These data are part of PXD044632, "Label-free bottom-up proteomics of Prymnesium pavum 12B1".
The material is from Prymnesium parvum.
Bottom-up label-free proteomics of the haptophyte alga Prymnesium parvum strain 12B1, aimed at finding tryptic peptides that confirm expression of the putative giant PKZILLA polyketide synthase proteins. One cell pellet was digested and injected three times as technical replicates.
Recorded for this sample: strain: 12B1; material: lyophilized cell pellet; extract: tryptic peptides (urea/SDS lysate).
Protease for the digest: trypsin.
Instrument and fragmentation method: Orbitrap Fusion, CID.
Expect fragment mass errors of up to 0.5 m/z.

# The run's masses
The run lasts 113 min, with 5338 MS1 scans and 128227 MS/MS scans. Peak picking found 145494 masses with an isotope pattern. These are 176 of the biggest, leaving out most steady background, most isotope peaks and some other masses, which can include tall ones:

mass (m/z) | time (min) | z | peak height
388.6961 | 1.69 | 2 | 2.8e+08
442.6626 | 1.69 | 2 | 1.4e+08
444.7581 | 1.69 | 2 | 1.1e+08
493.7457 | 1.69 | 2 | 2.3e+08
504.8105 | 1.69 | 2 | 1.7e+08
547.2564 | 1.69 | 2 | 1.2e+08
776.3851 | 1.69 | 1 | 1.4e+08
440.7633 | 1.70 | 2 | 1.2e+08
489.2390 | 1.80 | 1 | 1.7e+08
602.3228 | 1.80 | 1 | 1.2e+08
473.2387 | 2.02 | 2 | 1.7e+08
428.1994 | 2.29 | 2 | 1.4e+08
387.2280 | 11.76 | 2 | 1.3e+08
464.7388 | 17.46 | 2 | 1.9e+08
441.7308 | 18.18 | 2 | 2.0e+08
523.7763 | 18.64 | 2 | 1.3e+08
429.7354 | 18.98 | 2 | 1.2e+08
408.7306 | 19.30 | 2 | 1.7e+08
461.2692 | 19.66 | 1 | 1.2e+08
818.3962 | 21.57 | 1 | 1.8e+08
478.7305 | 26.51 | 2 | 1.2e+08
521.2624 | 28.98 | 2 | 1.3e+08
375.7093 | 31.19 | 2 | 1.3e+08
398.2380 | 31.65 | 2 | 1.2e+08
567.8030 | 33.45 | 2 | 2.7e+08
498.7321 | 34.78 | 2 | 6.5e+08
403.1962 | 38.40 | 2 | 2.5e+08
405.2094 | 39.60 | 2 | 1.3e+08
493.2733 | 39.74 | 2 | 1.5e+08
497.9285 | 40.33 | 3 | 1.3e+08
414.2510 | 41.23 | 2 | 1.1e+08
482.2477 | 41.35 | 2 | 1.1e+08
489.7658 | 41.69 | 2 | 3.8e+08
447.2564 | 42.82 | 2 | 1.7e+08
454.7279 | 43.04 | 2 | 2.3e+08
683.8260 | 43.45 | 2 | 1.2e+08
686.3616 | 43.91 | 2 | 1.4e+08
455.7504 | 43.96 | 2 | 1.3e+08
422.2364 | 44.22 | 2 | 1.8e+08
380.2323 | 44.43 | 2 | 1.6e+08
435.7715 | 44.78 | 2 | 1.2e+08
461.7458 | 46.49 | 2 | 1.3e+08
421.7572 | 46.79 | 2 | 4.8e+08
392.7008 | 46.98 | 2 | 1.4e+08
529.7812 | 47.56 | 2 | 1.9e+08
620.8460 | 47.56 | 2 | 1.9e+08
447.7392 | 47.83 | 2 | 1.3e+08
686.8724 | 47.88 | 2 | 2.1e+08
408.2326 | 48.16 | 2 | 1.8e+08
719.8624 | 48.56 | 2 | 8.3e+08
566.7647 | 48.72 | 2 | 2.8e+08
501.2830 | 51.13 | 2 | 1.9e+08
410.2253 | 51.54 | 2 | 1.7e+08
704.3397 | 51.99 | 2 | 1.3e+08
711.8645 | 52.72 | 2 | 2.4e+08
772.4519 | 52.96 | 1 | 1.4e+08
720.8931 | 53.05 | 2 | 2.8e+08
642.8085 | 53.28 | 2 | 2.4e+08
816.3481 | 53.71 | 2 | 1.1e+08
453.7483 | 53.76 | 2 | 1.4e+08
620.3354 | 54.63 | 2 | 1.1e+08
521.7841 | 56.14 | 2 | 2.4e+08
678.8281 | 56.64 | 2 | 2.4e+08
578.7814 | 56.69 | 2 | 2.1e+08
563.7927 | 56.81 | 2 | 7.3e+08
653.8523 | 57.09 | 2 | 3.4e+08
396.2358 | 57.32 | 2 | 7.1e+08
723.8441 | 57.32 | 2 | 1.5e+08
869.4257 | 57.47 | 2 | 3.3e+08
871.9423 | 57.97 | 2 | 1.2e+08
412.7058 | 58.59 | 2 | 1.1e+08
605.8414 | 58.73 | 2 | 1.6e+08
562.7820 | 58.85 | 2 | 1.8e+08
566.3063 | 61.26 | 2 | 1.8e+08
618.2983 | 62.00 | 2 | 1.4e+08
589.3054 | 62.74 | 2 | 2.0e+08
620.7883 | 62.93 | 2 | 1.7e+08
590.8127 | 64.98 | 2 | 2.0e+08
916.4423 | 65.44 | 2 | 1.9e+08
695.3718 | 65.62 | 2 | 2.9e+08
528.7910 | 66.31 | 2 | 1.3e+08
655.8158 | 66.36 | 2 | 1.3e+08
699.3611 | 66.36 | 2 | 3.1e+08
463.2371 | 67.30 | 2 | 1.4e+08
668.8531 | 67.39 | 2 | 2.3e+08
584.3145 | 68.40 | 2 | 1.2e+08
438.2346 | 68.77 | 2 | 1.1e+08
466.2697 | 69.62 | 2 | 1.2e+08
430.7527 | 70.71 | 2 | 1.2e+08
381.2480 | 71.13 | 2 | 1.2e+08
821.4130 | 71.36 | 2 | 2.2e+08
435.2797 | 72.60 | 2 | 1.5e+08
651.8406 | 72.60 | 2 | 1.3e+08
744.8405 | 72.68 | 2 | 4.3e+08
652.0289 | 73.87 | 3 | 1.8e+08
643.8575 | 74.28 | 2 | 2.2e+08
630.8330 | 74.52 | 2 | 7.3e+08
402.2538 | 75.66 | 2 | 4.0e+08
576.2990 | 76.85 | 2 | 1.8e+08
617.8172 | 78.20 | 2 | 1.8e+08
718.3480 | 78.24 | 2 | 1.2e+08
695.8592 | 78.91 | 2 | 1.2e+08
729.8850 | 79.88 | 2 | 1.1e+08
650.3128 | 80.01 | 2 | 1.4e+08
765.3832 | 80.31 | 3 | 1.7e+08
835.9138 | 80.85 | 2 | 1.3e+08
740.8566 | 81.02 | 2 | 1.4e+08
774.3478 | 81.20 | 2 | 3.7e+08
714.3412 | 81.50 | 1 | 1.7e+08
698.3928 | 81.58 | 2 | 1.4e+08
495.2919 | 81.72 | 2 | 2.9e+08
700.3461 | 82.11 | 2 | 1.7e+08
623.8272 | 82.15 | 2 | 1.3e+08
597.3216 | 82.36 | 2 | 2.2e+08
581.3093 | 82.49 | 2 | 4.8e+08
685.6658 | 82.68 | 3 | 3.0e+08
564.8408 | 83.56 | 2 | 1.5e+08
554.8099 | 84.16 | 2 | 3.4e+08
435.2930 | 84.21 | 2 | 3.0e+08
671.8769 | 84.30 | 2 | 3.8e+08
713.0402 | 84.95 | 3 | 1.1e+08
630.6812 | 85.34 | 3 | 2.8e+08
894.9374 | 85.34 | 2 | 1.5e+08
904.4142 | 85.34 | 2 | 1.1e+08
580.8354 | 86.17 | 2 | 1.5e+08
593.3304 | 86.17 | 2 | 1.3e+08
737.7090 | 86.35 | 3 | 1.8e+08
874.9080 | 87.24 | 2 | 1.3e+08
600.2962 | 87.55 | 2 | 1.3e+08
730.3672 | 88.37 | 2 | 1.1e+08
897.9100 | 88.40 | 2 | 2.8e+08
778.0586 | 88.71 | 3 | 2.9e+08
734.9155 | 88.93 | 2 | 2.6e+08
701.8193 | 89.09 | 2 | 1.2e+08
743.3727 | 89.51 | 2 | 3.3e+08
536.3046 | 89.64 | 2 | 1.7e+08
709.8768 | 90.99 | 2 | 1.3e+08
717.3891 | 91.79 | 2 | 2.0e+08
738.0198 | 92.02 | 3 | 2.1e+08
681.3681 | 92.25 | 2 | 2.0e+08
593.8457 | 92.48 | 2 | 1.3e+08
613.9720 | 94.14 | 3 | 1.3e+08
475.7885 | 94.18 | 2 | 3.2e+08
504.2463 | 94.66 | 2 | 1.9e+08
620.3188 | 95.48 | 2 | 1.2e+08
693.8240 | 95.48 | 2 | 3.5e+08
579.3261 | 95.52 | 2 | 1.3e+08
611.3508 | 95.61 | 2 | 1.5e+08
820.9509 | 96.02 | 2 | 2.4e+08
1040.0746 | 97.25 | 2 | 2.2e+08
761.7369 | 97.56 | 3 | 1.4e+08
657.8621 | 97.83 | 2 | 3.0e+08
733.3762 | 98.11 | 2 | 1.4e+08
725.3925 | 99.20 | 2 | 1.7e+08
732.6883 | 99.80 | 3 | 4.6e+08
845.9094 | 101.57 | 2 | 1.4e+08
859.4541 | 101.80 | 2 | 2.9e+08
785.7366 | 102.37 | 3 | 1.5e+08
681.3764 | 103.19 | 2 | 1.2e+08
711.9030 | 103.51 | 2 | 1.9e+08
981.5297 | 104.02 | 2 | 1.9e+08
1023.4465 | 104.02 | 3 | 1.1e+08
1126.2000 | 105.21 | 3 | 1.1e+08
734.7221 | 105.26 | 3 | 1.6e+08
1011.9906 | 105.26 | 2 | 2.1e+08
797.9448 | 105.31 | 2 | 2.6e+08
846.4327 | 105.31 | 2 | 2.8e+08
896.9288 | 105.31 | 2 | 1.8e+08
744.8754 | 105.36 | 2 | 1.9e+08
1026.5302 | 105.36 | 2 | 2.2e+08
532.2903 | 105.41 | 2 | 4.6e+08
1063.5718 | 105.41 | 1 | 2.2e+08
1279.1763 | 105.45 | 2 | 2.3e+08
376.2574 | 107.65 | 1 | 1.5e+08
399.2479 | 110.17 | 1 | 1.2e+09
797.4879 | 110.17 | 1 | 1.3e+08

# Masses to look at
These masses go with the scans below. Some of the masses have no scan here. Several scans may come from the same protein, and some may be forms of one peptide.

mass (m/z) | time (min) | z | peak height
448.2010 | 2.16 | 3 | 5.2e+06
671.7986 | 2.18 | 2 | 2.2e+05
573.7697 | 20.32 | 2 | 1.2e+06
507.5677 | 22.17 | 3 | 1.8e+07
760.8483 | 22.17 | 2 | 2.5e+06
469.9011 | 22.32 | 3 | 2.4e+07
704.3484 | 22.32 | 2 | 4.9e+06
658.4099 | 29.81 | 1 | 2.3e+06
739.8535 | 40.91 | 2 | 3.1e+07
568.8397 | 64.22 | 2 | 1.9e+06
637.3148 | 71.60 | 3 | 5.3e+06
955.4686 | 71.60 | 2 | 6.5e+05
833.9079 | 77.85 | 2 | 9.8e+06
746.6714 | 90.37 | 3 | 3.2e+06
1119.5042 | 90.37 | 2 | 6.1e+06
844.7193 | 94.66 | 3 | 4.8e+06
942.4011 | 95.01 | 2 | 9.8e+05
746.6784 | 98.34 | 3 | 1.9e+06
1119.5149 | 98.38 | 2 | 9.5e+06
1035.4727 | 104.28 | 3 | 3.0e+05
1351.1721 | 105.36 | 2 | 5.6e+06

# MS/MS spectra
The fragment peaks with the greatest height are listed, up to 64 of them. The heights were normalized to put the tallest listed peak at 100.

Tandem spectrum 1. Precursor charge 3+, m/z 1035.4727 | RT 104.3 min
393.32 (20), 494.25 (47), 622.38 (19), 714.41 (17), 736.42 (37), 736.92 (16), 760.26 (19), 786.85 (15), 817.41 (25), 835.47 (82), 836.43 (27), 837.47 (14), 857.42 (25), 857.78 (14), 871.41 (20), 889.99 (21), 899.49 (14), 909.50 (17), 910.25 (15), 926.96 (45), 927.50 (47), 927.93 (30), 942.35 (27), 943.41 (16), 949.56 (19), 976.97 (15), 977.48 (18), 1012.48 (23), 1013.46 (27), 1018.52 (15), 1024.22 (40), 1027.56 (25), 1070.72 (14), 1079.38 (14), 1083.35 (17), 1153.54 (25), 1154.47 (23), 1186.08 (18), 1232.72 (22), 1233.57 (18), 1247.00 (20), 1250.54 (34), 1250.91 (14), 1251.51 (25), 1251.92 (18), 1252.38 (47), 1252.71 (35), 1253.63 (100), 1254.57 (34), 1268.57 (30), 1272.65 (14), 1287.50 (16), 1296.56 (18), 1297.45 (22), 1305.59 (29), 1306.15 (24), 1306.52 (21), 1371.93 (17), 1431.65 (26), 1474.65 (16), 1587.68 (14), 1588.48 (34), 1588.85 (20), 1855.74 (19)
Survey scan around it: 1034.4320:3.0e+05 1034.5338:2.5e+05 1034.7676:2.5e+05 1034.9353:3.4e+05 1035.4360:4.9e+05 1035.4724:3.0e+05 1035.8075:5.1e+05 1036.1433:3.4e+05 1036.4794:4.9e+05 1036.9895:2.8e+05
Assignment: GC[+57.0215]MM[+15.9949]PPTGYAAVGYDPAVSNTIVNGATFAR - possible, 45% / GC[+57.0215]M[+15.9949]MPPTGYAAVGYDPAVSNTIVNGATFAR - possible, 45%
Ion assignments (top candidate): 835.47 -> y(8); 494.25 -> y(4); 1252.38 -> b(12); 926.96 -> y(18)++; 736.42 -> y(7); 1250.54 -> y(12); 1305.59 -> y(26)++; 836.43 -> y(8) isotope; 817.41 -> y(16)++ or y(8)-H2O; 1153.54 -> b(11); 1306.15 -> b(26)++; 1012.48 -> y(20)++; 1232.72 -> y(12)-H2O; 393.32 -> y(3); 622.38 -> y(6); 1233.57 -> y(12)-H2O isotope; 976.97 -> y(19)++; 1079.38 -> b(21)++; 1587.68 -> b(15)

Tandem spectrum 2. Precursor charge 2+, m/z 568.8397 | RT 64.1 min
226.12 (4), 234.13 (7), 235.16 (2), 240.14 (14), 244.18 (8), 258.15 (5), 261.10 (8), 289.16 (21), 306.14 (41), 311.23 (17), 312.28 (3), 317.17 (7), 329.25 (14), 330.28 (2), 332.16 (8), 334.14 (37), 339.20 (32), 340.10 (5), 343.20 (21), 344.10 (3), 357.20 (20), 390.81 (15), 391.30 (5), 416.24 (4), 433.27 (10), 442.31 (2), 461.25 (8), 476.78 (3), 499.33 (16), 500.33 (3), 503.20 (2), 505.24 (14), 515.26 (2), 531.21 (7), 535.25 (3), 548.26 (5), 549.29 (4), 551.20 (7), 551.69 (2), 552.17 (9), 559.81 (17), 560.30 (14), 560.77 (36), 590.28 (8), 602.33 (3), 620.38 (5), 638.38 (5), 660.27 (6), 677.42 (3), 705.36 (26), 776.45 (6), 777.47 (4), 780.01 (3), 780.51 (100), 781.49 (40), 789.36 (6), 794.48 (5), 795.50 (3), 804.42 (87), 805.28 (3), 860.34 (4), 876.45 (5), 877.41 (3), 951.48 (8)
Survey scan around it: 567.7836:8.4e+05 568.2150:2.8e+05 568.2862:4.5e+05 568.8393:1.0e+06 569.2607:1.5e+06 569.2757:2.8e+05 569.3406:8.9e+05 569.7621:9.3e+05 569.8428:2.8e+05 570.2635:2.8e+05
Assignment: IGSVPLAGVPAR - probable, 90%
Ion assignments: 780.51 -> y(8); 781.49 -> y(8) isotope; 560.77 -> precursor-NH3++; 339.20 -> b(4)-H2O; 343.20 -> y(3); 357.20 -> b(4); 559.81 -> precursor-H2O++; 499.33 -> y(5); 390.81 -> y(8)++; 329.25 -> a(4); 240.14 -> b(3)-H2O; 776.45 -> b(9)-H2O; 258.15 -> b(3); 620.38 -> b(7)-H2O; 638.38 -> b(7); 794.48 -> b(9); 777.47 -> b(9)-H2O isotope; 795.50 -> b(9) isotope; 500.33 -> y(5) isotope; 677.42 -> b(8)-H2O; 442.31 -> y(4)

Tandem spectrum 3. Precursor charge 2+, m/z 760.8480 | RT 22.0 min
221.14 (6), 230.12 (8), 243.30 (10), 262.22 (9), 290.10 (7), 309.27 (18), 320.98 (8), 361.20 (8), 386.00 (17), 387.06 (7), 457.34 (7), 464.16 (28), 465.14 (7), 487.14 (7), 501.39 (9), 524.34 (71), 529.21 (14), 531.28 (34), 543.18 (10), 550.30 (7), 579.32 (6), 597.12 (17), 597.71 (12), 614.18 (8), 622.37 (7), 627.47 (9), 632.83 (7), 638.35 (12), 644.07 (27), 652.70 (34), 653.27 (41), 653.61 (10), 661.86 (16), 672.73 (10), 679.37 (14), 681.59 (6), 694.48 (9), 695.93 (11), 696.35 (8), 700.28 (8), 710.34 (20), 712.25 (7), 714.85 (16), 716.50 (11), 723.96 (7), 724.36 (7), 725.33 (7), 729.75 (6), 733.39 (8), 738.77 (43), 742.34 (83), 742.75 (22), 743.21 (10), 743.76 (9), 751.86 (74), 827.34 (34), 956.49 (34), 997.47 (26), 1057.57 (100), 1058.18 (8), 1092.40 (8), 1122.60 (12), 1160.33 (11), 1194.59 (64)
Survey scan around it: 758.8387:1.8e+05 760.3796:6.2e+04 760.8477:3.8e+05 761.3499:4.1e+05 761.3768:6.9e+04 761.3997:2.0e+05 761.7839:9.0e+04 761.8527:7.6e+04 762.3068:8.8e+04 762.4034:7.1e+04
Assignment: TPQHTESTDYVSR - confident, 99%
Ion assignments: 1057.57 -> y(9); 751.86 -> precursor-H2O++; 524.34 -> y(4); 1194.59 -> y(10); 827.34 -> y(7); 956.49 -> y(8); 464.16 -> b(4); 997.47 -> b(9); 710.34 -> y(12)++; 309.27 -> b(3)-H2O; 661.86 -> y(11)++; 529.21 -> y(9)++; 694.48 -> b(6); 262.22 -> y(2); 361.20 -> y(3); 622.37 -> y(5)-NH3; 465.14 -> b(4) isotope

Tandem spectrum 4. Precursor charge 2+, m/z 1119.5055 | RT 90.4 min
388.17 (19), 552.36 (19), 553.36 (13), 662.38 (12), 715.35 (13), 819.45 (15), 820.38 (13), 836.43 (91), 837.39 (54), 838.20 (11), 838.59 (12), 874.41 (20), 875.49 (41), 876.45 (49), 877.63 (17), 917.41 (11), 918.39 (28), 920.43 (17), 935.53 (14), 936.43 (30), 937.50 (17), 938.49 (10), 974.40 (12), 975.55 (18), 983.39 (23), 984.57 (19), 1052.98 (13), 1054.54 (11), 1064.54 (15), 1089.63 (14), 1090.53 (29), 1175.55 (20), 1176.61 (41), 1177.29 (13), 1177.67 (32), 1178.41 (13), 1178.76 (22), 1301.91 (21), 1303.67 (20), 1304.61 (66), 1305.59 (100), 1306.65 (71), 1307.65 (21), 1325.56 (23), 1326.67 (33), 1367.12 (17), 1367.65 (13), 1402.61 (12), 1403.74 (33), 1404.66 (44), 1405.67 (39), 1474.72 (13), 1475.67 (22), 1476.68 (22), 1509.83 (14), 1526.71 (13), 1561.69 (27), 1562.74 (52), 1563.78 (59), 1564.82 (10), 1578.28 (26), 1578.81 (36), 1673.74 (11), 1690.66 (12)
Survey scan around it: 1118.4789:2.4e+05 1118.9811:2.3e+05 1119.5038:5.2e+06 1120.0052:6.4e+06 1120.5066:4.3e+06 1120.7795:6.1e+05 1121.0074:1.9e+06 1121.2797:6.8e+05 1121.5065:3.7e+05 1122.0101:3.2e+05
Assignment: ATNYDISAVQSDVC[+57.0215]YYNVR - probable, 90%
Ion assignments: 836.43 -> b(8); 837.39 -> b(8) isotope; 918.39 -> b(9)-NH3; 874.41 -> y(6); 1175.55 -> y(9); 1303.67 -> y(10); 388.17 -> y(3); 819.45 -> b(8)-NH3; 935.53 -> b(9); 1402.61 -> y(11); 917.41 -> b(9)-H2O; 1673.74 -> y(14)

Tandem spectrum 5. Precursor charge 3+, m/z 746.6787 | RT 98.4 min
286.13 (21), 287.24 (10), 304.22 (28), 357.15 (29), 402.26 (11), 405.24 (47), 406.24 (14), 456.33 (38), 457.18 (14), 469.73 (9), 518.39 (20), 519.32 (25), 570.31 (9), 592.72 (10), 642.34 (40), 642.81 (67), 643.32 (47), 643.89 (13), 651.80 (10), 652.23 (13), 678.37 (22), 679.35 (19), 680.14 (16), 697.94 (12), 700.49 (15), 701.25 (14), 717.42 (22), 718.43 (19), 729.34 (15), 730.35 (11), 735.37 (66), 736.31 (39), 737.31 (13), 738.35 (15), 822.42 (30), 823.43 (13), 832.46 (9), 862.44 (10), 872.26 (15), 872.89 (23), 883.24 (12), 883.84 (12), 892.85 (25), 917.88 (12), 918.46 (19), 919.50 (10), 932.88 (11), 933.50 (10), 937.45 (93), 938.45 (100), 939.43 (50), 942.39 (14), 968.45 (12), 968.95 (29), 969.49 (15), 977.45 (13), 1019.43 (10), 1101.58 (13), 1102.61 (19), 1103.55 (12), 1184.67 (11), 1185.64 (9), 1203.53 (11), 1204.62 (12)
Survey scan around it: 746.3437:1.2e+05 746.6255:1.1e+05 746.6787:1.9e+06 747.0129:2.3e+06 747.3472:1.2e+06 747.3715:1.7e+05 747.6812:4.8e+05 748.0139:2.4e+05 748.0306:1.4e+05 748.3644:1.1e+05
Assignment: DGLAVNFDPTATVDSGC[+57.0215]ITER - confident, 99%
Ion assignments: 937.45 -> y(8); 735.37 -> y(6); 405.24 -> y(3); 642.34 -> b(13)-H2O++; 736.31 -> y(6) isotope; 456.33 -> b(5); 822.42 -> y(7); 357.15 -> b(4); 304.22 -> y(2); 717.42 -> b(7); 678.37 -> y(5); 286.13 -> b(3); 518.39 -> y(4); 457.18 -> b(5) isotope; 406.24 -> y(3) isotope; 977.45 -> y(18)++; 1101.58 -> b(11); 823.43 -> y(7) isotope; 570.31 -> b(6); 832.46 -> b(8)

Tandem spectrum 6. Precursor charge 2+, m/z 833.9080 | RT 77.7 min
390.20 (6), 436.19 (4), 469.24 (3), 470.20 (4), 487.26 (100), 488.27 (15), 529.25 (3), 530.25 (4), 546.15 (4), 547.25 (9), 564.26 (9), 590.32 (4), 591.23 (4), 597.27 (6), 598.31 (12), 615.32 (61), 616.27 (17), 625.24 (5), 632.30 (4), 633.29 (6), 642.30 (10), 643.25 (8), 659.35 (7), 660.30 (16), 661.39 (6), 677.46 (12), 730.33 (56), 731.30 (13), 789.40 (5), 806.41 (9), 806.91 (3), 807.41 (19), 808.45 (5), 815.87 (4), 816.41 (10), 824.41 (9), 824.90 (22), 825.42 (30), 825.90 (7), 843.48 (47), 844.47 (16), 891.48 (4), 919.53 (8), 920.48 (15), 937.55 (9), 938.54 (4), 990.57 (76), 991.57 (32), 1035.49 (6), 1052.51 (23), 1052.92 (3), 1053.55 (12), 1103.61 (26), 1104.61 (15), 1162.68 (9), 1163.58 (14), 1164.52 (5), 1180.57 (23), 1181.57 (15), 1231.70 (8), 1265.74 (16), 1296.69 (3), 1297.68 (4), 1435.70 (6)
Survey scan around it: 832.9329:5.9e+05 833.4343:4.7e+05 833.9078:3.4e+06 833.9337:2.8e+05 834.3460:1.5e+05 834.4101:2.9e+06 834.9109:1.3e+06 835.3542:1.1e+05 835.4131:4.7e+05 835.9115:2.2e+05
Assignment: YGTNQLFLDQPSAGR - confident, 99%
Ion assignments: 487.26 -> y(5); 990.57 -> y(9); 615.32 -> y(6); 730.33 -> y(7); 843.48 -> y(8); 991.57 -> y(9) isotope; 1103.61 -> y(10); 1052.51 -> b(9); 1180.57 -> b(10); 824.90 -> precursor-H2O++; 807.41 -> b(7)-NH3; 616.27 -> y(6) isotope; 660.30 -> b(6)-NH3; 844.47 -> y(8) isotope; 1181.57 -> b(10) isotope; 1104.61 -> y(10) isotope; 488.27 -> y(5) isotope; 920.48 -> b(8)-NH3; 1163.58 -> b(10)-NH3; 731.30 -> y(7) isotope; 677.46 -> b(6); 598.31 -> y(6)-NH3; 824.41 -> b(7); 564.26 -> b(5); 806.41 -> b(7)-H2O; 937.55 -> b(8); 547.25 -> b(5)-NH3; 919.53 -> b(8)-H2O; 1231.70 -> y(11); 659.35 -> b(6)-H2O; 661.39 -> b(6)-NH3 isotope; 597.27 -> y(6)-H2O; 390.20 -> y(4); 1035.49 -> b(9)-NH3; 1435.70 -> b(13); 808.45 -> b(7)-NH3 isotope; 1164.52 -> b(10)-NH3 isotope; 436.19 -> b(4); 470.20 -> y(5)-NH3; 938.54 -> b(8) isotope; 546.15 -> b(5)-H2O; 469.24 -> y(5)-H2O

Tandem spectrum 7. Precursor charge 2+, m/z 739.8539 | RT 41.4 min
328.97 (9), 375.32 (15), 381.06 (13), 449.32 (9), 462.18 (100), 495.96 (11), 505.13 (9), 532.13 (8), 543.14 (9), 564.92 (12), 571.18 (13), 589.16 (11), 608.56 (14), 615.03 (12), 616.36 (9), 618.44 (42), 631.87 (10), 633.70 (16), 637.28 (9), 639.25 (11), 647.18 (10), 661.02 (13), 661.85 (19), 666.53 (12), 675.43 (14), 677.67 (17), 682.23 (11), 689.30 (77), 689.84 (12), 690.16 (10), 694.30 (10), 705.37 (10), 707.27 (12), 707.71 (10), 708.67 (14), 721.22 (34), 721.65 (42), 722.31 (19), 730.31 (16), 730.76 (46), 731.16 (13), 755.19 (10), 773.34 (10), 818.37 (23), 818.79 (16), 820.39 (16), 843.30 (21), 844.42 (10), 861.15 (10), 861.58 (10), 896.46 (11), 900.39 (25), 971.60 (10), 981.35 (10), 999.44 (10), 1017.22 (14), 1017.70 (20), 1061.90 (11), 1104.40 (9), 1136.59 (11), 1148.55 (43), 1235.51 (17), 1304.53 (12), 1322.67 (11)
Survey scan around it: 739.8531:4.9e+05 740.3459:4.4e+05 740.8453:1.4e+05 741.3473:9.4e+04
Assignment: VGSSSDQEAGVSSLR - confident, 99%
Ion assignments: 462.18 -> y(4); 689.30 -> y(7); 730.76 -> precursor-H2O++; 1148.55 -> y(11); 618.44 -> y(6) or y(12)++; 900.39 -> b(10)-H2O; 818.37 -> y(8); 843.30 -> b(9)-H2O; 661.85 -> y(13)++; 1235.51 -> y(12); 375.32 -> y(3); 1017.22 -> b(11); 661.02 -> b(7); 1304.53 -> b(14); 1322.67 -> y(13); 861.15 -> b(9); 844.42 -> b(9)-H2O isotope; 999.44 -> b(11)-H2O; 1104.40 -> b(12); 505.13 -> a(6)

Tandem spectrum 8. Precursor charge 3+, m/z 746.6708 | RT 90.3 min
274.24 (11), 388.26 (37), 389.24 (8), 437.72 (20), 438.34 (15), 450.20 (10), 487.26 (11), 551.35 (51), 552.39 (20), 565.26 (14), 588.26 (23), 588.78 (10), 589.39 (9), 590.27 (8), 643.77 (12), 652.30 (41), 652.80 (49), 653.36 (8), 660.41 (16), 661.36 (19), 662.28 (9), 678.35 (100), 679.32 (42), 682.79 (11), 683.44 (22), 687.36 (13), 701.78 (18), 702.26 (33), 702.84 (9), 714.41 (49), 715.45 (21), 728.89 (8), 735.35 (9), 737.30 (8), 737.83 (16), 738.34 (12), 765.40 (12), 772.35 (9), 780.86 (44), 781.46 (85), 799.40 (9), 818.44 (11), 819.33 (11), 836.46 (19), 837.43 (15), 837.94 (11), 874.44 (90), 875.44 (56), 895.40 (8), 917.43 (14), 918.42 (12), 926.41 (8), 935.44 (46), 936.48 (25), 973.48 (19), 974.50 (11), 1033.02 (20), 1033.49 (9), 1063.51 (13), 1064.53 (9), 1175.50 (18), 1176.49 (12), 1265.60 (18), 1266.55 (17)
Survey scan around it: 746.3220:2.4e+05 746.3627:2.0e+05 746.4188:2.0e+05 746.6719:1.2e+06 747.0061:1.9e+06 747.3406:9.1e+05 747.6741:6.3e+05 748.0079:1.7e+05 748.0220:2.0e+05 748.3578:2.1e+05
The same neutral mass as scan 4, at another charge and at about the same time. The peaks in common include scan 4's b(8), b(9), y(3), y(6) and y(9).
Assignment: ATNYDISAVQSDVC[+57.0215]YYNVR - confident, 99%
Ion assignments: 678.35 -> b(6); 874.44 -> y(6); 875.44 -> y(6) isotope; 551.35 -> y(4); 714.41 -> y(5); 935.44 -> b(9); 780.86 -> y(13)++; 679.32 -> b(6) isotope; 652.30 -> y(10)++; 388.26 -> y(3); 702.26 -> y(11)++; 936.48 -> b(9) isotope; 588.26 -> y(9)++; 715.45 -> y(5) isotope; 437.72 -> y(6)++; 552.39 -> y(4) isotope; 973.48 -> y(7); 836.46 -> b(8); 661.36 -> b(6)-NH3; 1175.50 -> y(9); 1265.60 -> b(12); 1266.55 -> b(12) isotope; 660.41 -> b(6)-H2O; 565.26 -> b(5); 1063.51 -> b(10); 1176.49 -> y(9) isotope; 765.40 -> b(7); 974.50 -> y(7) isotope; 487.26 -> y(7)++; 682.79 -> b(13)++; 818.44 -> b(8)-H2O; 274.24 -> y(2); 450.20 -> b(4); 662.28 -> b(6)-NH3 isotope; 1064.53 -> b(10) isotope; 1033.49 -> y(17)++; 389.24 -> y(3) isotope

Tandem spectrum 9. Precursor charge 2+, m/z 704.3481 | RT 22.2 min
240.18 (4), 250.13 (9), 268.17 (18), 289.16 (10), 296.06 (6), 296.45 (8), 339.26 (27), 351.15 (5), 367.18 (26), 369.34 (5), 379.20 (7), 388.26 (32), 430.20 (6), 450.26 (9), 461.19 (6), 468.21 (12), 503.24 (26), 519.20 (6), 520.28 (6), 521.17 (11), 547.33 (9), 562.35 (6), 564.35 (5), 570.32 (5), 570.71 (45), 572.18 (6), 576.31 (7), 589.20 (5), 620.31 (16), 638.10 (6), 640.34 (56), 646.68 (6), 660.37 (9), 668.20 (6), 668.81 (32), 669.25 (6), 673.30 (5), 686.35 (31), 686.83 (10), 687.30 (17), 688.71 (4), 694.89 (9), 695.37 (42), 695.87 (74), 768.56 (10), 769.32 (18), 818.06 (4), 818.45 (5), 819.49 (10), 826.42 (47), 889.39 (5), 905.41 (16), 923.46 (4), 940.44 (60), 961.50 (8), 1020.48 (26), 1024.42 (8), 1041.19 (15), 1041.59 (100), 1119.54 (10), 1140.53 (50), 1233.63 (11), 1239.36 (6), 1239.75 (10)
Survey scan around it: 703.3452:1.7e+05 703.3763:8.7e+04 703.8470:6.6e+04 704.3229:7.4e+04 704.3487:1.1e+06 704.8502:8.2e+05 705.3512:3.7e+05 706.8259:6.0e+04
Assignment: APVVTNGEHDVNR - confident, 99%
Ion assignments: 1041.59 -> y(9); 940.44 -> y(8); 640.34 -> y(5); 1140.53 -> y(10); 826.42 -> y(7); 570.71 -> y(10)++; 695.37 -> precursor-H2O++; 668.81 -> y(12)++; 388.26 -> y(3); 339.26 -> a(4); 367.18 -> b(4); 503.24 -> y(4); 1020.48 -> b(10); 268.17 -> b(3); 769.32 -> y(6); 620.31 -> y(11)++; 905.41 -> b(9); 468.21 -> b(5); 521.17 -> y(9)++; 1233.63 -> b(12); 1119.54 -> b(11); 1239.75 -> y(11); 289.16 -> y(2); 250.13 -> b(3)-H2O; 450.26 -> b(5)-H2O; 1024.42 -> y(9)-NH3; 564.35 -> b(6)-H2O; 923.46 -> y(8)-NH3; 240.18 -> a(3)

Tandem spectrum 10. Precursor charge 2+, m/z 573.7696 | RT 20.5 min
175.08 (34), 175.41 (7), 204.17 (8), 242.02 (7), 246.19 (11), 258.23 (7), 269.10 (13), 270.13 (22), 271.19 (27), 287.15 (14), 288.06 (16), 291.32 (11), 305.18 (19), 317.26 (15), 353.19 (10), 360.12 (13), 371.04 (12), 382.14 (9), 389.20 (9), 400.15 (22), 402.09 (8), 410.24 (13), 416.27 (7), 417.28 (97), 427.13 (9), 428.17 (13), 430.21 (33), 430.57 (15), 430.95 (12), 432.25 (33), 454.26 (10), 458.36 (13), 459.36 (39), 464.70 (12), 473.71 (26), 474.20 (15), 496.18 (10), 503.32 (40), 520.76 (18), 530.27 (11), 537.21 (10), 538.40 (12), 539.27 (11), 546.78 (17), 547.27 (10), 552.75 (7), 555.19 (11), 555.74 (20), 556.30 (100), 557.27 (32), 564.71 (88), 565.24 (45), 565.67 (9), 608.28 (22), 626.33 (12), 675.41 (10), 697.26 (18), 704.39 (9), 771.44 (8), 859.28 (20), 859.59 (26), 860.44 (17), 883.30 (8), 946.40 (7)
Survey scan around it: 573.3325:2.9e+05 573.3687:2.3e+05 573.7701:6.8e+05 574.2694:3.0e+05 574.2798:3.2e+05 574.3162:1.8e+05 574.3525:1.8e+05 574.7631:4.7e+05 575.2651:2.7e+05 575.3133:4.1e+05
Assignment: EASPSTAADAAR - confident, 99%
Ion assignments: 564.71 -> precursor-H2O++; 503.32 -> y(5); 175.08 -> y(1); 432.25 -> y(4); 430.21 -> y(9)++; 473.71 -> y(10)++; 859.59 -> y(9); 270.13 -> b(3)-H2O; 697.26 -> b(8)-H2O; 860.44 -> y(9) isotope; 288.06 -> b(3); 317.26 -> y(3); 626.33 -> b(7)-H2O; 246.19 -> y(2); 555.19 -> b(6)-H2O; 454.26 -> b(5)-H2O; 675.41 -> y(7); 883.30 -> b(10)-H2O; 946.40 -> y(10)

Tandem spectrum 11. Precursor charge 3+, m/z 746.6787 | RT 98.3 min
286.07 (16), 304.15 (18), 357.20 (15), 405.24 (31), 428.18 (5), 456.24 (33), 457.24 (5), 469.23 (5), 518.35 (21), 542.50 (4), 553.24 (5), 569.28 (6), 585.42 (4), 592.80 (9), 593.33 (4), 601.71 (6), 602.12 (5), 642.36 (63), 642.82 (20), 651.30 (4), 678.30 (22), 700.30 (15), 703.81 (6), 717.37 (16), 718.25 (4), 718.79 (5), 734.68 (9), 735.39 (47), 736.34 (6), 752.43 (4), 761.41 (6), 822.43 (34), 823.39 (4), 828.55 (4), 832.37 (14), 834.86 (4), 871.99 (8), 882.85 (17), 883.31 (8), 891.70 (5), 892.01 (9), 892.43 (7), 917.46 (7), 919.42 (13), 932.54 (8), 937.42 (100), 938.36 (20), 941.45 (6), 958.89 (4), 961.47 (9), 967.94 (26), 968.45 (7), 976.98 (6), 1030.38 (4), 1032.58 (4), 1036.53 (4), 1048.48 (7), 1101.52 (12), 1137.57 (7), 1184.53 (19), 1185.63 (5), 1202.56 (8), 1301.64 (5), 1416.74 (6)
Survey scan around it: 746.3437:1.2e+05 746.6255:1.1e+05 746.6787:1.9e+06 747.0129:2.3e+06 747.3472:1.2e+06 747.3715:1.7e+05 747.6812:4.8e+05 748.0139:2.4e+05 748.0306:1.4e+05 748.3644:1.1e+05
Same precursor as scan 5 and at about the same time. Recurring here: that scan's y(2), y(3), y(4), y(5), y(6), y(7), y(8) and y(18)++.
Assignment: DGLAVNFDPTATVDSGC[+57.0215]ITER - confident, 99%
Ion assignments: 937.42 -> y(8); 642.36 -> b(13)-H2O++; 735.39 -> y(6); 822.43 -> y(7); 456.24 -> b(5); 405.24 -> y(3); 967.94 -> b(19)++ or y(18)-H2O++; 678.30 -> y(5); 518.35 -> y(4); 938.36 -> y(8) isotope; 1184.53 -> b(12)-H2O; 304.15 -> y(2); 882.85 -> y(16)-H2O++; 717.37 -> b(7); 286.07 -> b(3) or y(2)-H2O; 357.20 -> b(4); 832.37 -> b(8); 919.42 -> y(8)-H2O; 1101.52 -> b(11); 592.80 -> b(12)-H2O++; 892.01 -> y(16)++; 932.54 -> y(17)-H2O++; 1202.56 -> b(12); 917.46 -> b(18)++; 1137.57 -> y(10); 703.81 -> y(13)++; 976.98 -> y(18)++; 569.28 -> y(10)++; 761.41 -> y(14)++; 601.71 -> b(12)++; 941.45 -> y(17)++; 736.34 -> y(6) isotope; 1416.74 -> b(14); 553.24 -> b(6)-NH3; 457.24 -> b(5) isotope; 469.23 -> y(8)++; 1301.64 -> b(13); 1185.63 -> b(12)-H2O isotope; 651.30 -> b(13)++; 1036.53 -> y(9); 823.39 -> y(7) isotope; 1030.38 -> b(10); 834.86 -> y(15)++; 1032.58 -> b(20)++; 718.25 -> b(7) isotope

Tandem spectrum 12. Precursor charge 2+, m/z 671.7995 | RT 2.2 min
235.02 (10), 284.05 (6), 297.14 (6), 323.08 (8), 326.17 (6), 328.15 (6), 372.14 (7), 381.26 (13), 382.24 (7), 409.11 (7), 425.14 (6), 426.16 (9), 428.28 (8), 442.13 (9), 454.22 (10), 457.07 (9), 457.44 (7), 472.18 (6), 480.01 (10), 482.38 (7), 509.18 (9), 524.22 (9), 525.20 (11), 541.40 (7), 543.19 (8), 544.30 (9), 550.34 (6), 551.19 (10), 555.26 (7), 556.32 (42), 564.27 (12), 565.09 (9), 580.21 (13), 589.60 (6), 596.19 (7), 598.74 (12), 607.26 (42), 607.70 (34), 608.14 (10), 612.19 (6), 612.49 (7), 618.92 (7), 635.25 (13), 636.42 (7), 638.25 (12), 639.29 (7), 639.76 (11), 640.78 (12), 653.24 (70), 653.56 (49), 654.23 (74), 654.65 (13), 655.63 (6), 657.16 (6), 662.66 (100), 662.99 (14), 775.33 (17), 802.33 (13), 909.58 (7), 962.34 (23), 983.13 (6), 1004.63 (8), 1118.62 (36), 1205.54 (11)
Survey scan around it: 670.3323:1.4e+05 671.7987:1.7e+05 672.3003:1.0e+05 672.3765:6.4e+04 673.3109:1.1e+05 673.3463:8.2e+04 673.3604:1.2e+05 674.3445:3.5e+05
Assignment: HSNTQYAC[+57.0215]PHK - confident, 99%
Ion assignments: 662.66 -> precursor-H2O++; 1118.62 -> y(9); 962.34 -> b(8); 775.33 -> y(6); 802.33 -> b(7); 381.26 -> y(3); 598.74 -> b(10)++; 1205.54 -> y(10); 551.19 -> b(5)-NH3; 524.22 -> y(4)-NH3; 541.40 -> y(4); 550.34 -> b(5)-H2O; 284.05 -> y(2); 612.19 -> y(5)

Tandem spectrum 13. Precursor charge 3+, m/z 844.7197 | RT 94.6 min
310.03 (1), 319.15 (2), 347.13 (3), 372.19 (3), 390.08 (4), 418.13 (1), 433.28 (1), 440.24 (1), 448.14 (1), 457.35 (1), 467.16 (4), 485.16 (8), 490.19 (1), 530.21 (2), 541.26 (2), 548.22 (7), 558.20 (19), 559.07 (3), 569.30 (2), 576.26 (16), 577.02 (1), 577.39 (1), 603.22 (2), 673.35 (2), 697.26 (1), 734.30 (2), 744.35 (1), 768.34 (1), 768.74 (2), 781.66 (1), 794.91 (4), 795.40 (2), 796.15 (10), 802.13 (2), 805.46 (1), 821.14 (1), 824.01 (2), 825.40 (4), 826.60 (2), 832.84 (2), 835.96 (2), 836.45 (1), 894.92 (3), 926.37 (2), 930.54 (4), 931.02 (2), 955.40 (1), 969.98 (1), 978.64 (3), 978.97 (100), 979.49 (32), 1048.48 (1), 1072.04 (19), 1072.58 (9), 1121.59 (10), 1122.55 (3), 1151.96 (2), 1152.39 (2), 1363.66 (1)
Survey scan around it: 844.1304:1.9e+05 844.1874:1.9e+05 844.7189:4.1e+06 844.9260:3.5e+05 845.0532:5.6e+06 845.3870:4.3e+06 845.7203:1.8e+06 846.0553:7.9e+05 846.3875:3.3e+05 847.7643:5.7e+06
Assignment: AGTC[+57.0215]WPAVTGC[+57.0215]LHPGALNFGC[+57.0215]ASK - probable, 90%
Ion assignments: 978.97 -> y(19)++; 1072.04 -> y(20)++; 558.20 -> b(5)-H2O or y(16)-H2O+++; 576.26 -> b(5); 1121.59 -> y(11); 796.15 -> y(22)-H2O+++; 548.22 -> a(5); 794.91 -> y(15)++; 930.54 -> y(18)++; 825.40 -> b(8)-H2O; 390.08 -> b(4); 894.92 -> y(17)++; 1122.55 -> y(11) isotope; 372.19 -> b(4)-H2O; 1152.39 -> y(21)++

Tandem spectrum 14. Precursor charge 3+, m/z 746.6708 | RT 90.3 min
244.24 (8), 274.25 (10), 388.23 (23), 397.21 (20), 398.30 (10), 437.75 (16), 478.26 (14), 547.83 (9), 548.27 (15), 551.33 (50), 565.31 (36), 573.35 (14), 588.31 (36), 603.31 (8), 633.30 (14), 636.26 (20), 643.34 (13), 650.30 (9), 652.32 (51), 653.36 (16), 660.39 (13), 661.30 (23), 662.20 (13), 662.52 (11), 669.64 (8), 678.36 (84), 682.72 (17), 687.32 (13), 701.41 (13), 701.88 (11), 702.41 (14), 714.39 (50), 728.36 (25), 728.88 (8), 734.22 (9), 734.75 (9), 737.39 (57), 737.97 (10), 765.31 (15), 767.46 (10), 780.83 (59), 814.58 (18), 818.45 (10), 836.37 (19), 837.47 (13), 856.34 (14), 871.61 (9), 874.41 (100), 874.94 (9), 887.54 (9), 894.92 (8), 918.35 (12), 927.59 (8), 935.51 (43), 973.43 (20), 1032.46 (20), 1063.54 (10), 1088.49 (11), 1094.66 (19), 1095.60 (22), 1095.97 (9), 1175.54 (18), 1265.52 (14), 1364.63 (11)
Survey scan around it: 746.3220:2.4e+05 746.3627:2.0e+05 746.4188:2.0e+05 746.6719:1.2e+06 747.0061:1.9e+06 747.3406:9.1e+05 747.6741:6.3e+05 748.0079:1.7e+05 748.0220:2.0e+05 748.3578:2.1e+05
Same precursor as scan 8 and at about the same time. The peaks in common include that scan's y(6), y(6)++, y(7), y(9), y(9)++, y(10)++, y(11)++ and y(13)++.
Assignment: ATNYDISAVQSDVC[+57.0215]YYNVR - confident, 99%
Ion assignments: 874.41 -> y(6); 678.36 -> b(6); 780.83 -> y(13)++; 737.39 -> y(12)++; 652.32 -> y(10)++; 714.39 -> y(5); 551.33 -> y(4); 935.51 -> b(9); 565.31 -> b(5); 588.31 -> y(9)++; 728.36 -> y(12)-H2O++; 661.30 -> b(6)-NH3; 388.23 -> y(3); 973.43 -> y(7); 1032.46 -> b(18)++; 836.37 -> b(8); 1175.54 -> y(9); 437.75 -> y(6)++; 765.31 -> b(7); 548.27 -> b(5)-NH3; 633.30 -> b(12)++; 1265.52 -> b(12); 660.39 -> b(6)-H2O; 662.20 -> b(6)-NH3 isotope; 643.34 -> y(10)-H2O++; 1088.49 -> y(8); 701.88 -> y(11)++; 1364.63 -> b(13); 1063.54 -> b(10); 274.25 -> y(2); 818.45 -> b(8)-H2O; 650.30 -> a(6); 894.92 -> y(15)++

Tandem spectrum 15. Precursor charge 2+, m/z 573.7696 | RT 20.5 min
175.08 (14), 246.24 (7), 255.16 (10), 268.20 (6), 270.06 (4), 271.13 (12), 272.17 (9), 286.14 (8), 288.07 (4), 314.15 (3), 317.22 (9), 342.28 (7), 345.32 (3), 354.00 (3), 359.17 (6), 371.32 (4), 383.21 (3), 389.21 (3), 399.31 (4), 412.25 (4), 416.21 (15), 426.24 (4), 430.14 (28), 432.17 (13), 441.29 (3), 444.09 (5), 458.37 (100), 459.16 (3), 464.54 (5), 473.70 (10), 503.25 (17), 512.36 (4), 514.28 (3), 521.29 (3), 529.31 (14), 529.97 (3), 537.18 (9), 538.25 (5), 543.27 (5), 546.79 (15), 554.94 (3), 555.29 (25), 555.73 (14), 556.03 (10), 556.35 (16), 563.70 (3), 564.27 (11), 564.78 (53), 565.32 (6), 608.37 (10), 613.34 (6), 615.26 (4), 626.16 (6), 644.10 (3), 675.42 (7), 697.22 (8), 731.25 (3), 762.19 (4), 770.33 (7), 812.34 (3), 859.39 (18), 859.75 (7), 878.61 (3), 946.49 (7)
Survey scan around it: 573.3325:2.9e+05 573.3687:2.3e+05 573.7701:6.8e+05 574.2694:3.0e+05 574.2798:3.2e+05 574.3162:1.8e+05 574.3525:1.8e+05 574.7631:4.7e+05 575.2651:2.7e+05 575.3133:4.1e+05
Same precursor as scan 10 and at about the same time. Shared peaks include that scan's y(3), y(4), y(5), y(7), y(9), y(9)++, y(10) and y(10)++.
Assignment: EASPSTAADAAR - confident, 99%
Ion assignments: 564.78 -> precursor-H2O++; 430.14 -> y(9)++; 555.29 -> b(6)-H2O; 859.39 -> y(9); 503.25 -> y(5); 175.08 -> y(1); 432.17 -> y(4); 473.70 -> y(10)++; 317.22 -> y(3); 697.22 -> b(8)-H2O; 246.24 -> y(2); 946.49 -> y(10); 675.42 -> y(7); 626.16 -> b(7)-H2O; 444.09 -> a(5); 288.07 -> b(3); 270.06 -> b(3)-H2O; 812.34 -> b(9)-H2O

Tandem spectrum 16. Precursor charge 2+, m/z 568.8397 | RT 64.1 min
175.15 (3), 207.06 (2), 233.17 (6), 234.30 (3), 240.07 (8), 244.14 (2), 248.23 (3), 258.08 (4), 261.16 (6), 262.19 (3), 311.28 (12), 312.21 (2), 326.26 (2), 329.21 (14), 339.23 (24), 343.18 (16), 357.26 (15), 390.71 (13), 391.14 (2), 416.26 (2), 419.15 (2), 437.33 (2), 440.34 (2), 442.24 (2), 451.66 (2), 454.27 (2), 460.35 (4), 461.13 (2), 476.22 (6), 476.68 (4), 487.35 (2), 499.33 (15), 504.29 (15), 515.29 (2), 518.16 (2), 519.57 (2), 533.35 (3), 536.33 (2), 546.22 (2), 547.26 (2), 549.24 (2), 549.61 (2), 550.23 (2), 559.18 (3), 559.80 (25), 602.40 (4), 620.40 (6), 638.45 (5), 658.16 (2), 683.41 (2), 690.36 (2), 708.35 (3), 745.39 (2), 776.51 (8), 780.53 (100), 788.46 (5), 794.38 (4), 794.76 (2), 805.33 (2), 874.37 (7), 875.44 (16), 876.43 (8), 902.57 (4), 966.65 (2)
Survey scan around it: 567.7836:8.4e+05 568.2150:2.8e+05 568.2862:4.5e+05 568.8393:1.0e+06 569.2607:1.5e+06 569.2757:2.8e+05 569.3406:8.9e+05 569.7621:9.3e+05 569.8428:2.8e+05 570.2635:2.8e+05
Same precursor as scan 2 and at about the same time. The peaks in common include scan 2's b(4), b(7), b(9), y(3), y(4), y(5), y(8) and y(8)++.
Assignment: IGSVPLAGVPAR - confident, 99%
Ion assignments: 780.53 -> y(8); 559.80 -> precursor-H2O++; 339.23 -> b(4)-H2O; 343.18 -> y(3); 499.33 -> y(5); 357.26 -> b(4); 329.21 -> a(4); 390.71 -> y(8)++; 240.07 -> b(3)-H2O; 776.51 -> b(9)-H2O; 620.40 -> b(7)-H2O; 638.45 -> b(7); 794.38 -> b(9); 258.08 -> b(3); 175.15 -> y(1); 683.41 -> y(7); 440.34 -> y(9)++; 966.65 -> y(10); 442.24 -> y(4)

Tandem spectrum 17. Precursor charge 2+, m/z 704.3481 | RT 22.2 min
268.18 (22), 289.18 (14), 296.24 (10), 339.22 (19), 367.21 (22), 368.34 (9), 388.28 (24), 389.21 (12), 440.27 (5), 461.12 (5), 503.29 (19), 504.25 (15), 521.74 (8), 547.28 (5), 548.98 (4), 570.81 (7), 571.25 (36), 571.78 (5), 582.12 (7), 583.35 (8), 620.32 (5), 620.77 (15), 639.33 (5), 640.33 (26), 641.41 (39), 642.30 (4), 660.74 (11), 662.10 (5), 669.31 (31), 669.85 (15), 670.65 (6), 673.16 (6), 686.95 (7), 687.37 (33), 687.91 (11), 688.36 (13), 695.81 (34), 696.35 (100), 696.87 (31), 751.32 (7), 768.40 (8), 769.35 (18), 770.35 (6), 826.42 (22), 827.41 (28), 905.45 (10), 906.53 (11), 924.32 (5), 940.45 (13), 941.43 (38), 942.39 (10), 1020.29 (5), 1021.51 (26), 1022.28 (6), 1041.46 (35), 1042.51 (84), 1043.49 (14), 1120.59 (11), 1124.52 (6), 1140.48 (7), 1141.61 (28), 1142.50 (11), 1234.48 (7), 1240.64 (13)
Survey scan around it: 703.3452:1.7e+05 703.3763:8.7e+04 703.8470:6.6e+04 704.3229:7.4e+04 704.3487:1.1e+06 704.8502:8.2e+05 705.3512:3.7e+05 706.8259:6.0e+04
Same precursor as scan 9 and at about the same time. Shared peaks include scan 9's y(4), y(5), y(6), y(7), y(8), y(9), y(10) and y(11)++.
Assignment: APVVTNGEHDVNR - confident, 99%
Ion assignments: 571.25 -> y(10)++; 1041.46 -> y(9); 669.31 -> y(12)++; 640.33 -> y(5); 388.28 -> y(3); 826.42 -> y(7); 367.21 -> b(4); 268.18 -> b(3); 339.22 -> a(4); 503.29 -> y(4); 769.35 -> y(6); 289.18 -> y(2); 940.45 -> y(8); 905.45 -> b(9); 768.40 -> b(8); 1140.48 -> y(10); 770.35 -> y(6) isotope; 440.27 -> a(5); 639.33 -> b(7); 620.32 -> y(11)++

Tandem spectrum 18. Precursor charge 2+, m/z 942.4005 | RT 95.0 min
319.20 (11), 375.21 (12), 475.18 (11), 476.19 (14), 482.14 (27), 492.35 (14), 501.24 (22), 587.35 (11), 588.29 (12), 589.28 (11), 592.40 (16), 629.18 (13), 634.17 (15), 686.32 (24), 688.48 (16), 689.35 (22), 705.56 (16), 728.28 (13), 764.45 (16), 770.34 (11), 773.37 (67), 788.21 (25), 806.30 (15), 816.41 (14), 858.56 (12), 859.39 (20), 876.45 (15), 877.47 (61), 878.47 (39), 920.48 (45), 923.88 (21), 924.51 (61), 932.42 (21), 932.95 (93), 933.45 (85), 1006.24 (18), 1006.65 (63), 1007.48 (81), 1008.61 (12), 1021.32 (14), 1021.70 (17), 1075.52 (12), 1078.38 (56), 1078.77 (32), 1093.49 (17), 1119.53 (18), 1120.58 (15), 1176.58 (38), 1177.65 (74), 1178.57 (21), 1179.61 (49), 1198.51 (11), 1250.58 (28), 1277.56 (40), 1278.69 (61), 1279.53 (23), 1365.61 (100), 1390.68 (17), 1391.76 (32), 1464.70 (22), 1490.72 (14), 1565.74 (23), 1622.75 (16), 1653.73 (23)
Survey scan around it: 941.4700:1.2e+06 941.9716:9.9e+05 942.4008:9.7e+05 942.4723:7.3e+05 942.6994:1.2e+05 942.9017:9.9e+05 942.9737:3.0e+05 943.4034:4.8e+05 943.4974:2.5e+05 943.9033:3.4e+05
Assignment: C[+57.0215]SATVDATGTFSGFC[+57.0215]FR - confident, 99%
Ion assignments: 1365.61 -> y(12); 932.95 -> precursor-H2O++; 773.37 -> y(6); 1078.38 -> y(9); 1179.61 -> y(10); 920.48 -> y(7); 1250.58 -> y(11); 482.14 -> y(3); 686.32 -> y(5); 1565.74 -> y(14); 1464.70 -> y(13); 501.24 -> b(5)-H2O; 1093.49 -> b(11)-H2O; 634.17 -> b(6); 806.30 -> b(8); 629.18 -> y(4); 1198.51 -> b(12); 319.20 -> b(3)

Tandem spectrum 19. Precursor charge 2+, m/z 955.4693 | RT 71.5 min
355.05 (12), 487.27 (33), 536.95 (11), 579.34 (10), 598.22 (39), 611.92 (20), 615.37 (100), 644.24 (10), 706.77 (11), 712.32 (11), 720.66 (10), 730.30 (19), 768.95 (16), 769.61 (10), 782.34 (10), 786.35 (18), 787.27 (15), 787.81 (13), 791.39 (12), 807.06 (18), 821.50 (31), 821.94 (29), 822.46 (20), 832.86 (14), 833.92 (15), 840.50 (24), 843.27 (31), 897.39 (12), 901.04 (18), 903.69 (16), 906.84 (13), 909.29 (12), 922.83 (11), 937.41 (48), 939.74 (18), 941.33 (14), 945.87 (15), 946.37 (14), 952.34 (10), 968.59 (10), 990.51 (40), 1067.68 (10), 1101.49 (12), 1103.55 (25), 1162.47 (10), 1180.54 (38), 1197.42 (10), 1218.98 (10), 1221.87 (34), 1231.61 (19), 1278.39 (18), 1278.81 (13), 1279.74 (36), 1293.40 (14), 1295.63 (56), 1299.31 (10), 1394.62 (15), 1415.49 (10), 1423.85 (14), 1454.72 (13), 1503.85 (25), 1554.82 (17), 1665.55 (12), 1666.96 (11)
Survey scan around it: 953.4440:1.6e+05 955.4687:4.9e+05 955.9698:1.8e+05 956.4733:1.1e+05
Compared with scan 6, this peptide measures about 243.12 Da heavier. Recurring here: that scan's y(5), y(6), y(7), y(8), y(9), y(10) and y(11). Shifted by that mass: that scan's b(8) to 1180.54 (b(10) here), b(9) to 1295.63 (b(11) here).
Assignment: DKYGTNQLFLDQPSAGR - confident, 99%
Ion assignments: 615.37 -> y(6); 1295.63 -> b(11); 990.51 -> y(9); 598.22 -> y(6)-NH3; 1180.54 -> b(10); 487.27 -> y(5); 843.27 -> y(8); 1503.85 -> y(14); 1103.55 -> y(10); 1231.61 -> y(11); 730.30 -> y(7); 833.92 -> y(15)++; 946.37 -> precursor-H2O++; 712.32 -> y(7)-H2O or b(12)++; 1162.47 -> b(10)-H2O

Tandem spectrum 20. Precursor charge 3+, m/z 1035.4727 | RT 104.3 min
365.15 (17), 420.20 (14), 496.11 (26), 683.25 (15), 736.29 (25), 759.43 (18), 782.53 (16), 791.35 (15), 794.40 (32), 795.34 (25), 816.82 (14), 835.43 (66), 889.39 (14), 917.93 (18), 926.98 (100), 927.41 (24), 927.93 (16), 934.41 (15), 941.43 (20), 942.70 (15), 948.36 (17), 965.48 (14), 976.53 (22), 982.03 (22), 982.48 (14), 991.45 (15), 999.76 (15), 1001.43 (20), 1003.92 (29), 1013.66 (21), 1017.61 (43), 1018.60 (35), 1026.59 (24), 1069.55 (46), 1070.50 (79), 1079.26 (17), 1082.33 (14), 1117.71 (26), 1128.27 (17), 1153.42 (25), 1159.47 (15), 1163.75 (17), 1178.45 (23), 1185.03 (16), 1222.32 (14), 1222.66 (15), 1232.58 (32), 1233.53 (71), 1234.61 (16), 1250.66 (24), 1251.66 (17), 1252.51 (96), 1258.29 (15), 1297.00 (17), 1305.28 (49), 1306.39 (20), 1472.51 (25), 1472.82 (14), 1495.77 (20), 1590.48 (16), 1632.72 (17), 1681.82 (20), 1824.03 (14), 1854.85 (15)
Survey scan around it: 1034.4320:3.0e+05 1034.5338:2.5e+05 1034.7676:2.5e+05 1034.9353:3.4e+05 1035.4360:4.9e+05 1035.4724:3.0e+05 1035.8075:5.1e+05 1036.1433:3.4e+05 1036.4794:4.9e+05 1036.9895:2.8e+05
Assignment: GC[+57.0215]M[+15.9949]MPPTGYAAVGYDPAVSNTIVNGATFAR - possible, 60% / GC[+57.0215]MM[+15.9949]PPTGYAAVGYDPAVSNTIVNGATFAR - unlikely, 30%
Ion assignments (top candidate): 926.98 -> y(18)++; 1252.51 -> b(12); 835.43 -> y(8); 1305.28 -> y(26)++; 794.40 -> b(15)++; 1232.58 -> y(12)-H2O; 496.11 -> b(4); 736.29 -> y(7); 1472.51 -> b(14); 1153.42 -> b(11); 1250.66 -> y(12); 976.53 -> y(19)++; 917.93 -> y(18)-H2O++; 759.43 -> y(15)++; 1251.66 -> y(12) isotope; 365.15 -> b(3); 1632.72 -> y(16); 948.36 -> y(9); 1079.26 -> b(21)++; 1185.03 -> b(23)++; 791.35 -> b(7); 1854.85 -> b(18); 816.82 -> y(16)++; 889.39 -> y(17)-H2O++; 1082.33 -> b(10)

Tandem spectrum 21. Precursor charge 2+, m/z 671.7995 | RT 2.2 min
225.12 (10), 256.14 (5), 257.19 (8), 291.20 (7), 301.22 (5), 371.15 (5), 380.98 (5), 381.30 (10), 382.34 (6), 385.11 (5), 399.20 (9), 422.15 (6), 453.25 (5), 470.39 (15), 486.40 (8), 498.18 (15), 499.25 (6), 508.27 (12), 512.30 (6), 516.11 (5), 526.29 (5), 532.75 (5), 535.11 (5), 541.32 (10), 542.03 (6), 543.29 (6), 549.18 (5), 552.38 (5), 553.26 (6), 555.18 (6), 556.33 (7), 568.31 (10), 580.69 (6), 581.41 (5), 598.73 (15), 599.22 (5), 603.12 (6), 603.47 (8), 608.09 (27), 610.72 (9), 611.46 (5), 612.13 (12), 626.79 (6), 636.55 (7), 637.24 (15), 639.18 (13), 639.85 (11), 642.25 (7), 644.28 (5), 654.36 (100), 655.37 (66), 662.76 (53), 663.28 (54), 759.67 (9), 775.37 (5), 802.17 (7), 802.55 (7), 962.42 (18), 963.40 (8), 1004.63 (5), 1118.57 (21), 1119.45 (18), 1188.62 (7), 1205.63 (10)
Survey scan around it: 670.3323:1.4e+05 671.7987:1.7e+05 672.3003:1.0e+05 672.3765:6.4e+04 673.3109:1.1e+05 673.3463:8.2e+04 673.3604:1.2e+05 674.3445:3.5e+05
Same precursor as scan 12 and at about the same time. Shared peaks include that scan's b(7), b(8), b(10)++, y(3), y(4), y(6), y(9) and y(10).
Assignment: HSNTQYAC[+57.0215]PHK - confident, 99%
Ion assignments: 663.28 -> precursor-H2O++; 1118.57 -> y(9); 1119.45 -> y(9) isotope; 962.42 -> b(8); 598.73 -> b(10)++; 568.31 -> b(5); 225.12 -> b(2); 541.32 -> y(4); 1205.63 -> y(10); 381.30 -> y(3); 963.40 -> b(8) isotope; 603.47 -> y(10)++; 802.55 -> b(7); 1188.62 -> y(10)-NH3; 422.15 -> b(4)-H2O; 1004.63 -> y(8); 775.37 -> y(6)

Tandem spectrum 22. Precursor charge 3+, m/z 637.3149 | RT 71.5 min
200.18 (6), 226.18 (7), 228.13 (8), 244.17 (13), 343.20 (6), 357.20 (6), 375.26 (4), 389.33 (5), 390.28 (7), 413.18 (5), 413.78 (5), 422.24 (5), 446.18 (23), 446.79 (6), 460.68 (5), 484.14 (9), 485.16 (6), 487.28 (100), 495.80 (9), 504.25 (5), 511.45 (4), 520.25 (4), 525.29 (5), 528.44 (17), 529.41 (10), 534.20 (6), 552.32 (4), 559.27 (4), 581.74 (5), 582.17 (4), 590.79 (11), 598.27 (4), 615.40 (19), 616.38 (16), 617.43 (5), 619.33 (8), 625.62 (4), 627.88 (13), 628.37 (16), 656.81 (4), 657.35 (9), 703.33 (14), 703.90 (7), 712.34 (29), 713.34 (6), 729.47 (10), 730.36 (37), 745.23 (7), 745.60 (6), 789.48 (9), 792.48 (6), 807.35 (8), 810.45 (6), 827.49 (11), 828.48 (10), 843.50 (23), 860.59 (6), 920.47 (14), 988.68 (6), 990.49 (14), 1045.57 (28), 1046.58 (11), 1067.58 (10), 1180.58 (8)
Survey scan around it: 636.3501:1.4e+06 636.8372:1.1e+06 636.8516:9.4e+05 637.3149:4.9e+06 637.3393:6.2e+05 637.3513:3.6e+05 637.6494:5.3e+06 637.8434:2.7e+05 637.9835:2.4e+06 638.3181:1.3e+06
Same neutral mass as scan 19, in a different charge state and at about the same time. Recurring here: that scan's b(10), y(5), y(6), y(7), y(8) and y(9).
Assignment: DKYGTNQLFLDQPSAGR - confident, 99%
Ion assignments: 487.28 -> y(5); 730.36 -> y(7); 712.34 -> b(12)++ or y(7)-H2O; 446.18 -> b(4)-H2O; 843.50 -> y(8); 615.40 -> y(6); 920.47 -> b(8); 990.49 -> y(9); 703.33 -> b(12)-H2O++; 244.17 -> b(2); 590.79 -> b(10)++; 1067.58 -> b(9); 495.80 -> y(9)++; 807.35 -> b(7); 1180.58 -> b(10); 226.18 -> b(2)-H2O; 390.28 -> y(4); 534.20 -> b(9)++; 525.29 -> b(9)-H2O++; 422.24 -> y(8)++; 460.68 -> b(8)++; 552.32 -> y(10)++

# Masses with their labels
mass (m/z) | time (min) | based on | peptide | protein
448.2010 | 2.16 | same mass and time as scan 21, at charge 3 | HSNTQYAC[+57.0215]PHK | Uncharacterized protein (A0AB34JU89)
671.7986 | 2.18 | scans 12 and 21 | HSNTQYAC[+57.0215]PHK | Uncharacterized protein (A0AB34JU89)
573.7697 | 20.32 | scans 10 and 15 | EASPSTAADAAR | Lipoyl-binding domain-containing protein (A0AB34JHS5)
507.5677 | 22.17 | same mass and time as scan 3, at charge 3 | TPQHTESTDYVSR | Uncharacterized protein (A0AB34JU89)
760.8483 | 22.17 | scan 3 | TPQHTESTDYVSR | Uncharacterized protein (A0AB34JU89)
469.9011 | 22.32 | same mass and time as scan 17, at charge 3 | APVVTNGEHDVNR | Uncharacterized protein (A0AB34JU89)
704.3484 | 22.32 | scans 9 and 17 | APVVTNGEHDVNR | Uncharacterized protein (A0AB34JU89)
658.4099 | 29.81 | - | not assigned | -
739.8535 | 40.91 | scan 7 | VGSSSDQEAGVSSLR | Uncharacterized protein (A0AB34JU89)
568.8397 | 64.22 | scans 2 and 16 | IGSVPLAGVPAR | Lipoyl-binding domain-containing protein (A0AB34JHS5)
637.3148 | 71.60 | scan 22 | DKYGTNQLFLDQPSAGR | Uncharacterized protein (A0AB34JU89)
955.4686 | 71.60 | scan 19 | DKYGTNQLFLDQPSAGR | Uncharacterized protein (A0AB34JU89)
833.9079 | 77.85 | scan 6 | YGTNQLFLDQPSAGR | Uncharacterized protein (A0AB34JU89)
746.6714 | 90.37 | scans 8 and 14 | ATNYDISAVQSDVC[+57.0215]YYNVR | Uncharacterized protein (A0AB34JU89)
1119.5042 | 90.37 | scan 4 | ATNYDISAVQSDVC[+57.0215]YYNVR | Uncharacterized protein (A0AB34JU89)
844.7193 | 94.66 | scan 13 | AGTC[+57.0215]WPAVTGC[+57.0215]LHPGALNFGC[+57.0215]ASK | Uncharacterized protein (A0AB34JU89)
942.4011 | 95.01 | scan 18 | C[+57.0215]SATVDATGTFSGFC[+57.0215]FR | Uncharacterized protein (A0AB34JU89)
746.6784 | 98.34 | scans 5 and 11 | DGLAVNFDPTATVDSGC[+57.0215]ITER | Uncharacterized protein (A0AB34JU89)
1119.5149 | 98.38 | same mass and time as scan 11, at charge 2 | DGLAVNFDPTATVDSGC[+57.0215]ITER | Uncharacterized protein (A0AB34JU89)
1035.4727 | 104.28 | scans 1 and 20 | GC[+57.0215]M[+15.9949]MPPTGYAAVGYDPAVSNTIVNGATFAR (site uncertain) | Uncharacterized protein (A0AB34JU89)
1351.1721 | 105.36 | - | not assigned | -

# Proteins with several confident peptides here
- Scans 1, 3, 4, 5, 6, 7, 8, 9, 11, 12, 13, 14, 17, 18, 19, 20, 21 and 22: 11 peptides of Uncharacterized protein (AB1Y20_020110, A0AB34JU89). These scans cover residues 73-85, 113-129, 145-185, 226-244, 361-390, 395-415, 433-456 and 568-582 of its 652 residues.
- Scans 2, 10, 15 and 16: 2 peptides of Lipoyl-binding domain-containing protein (AB1Y20_022087, A0AB34JHS5). These scans cover residues 177-188 and 238-249 of its 272 residues.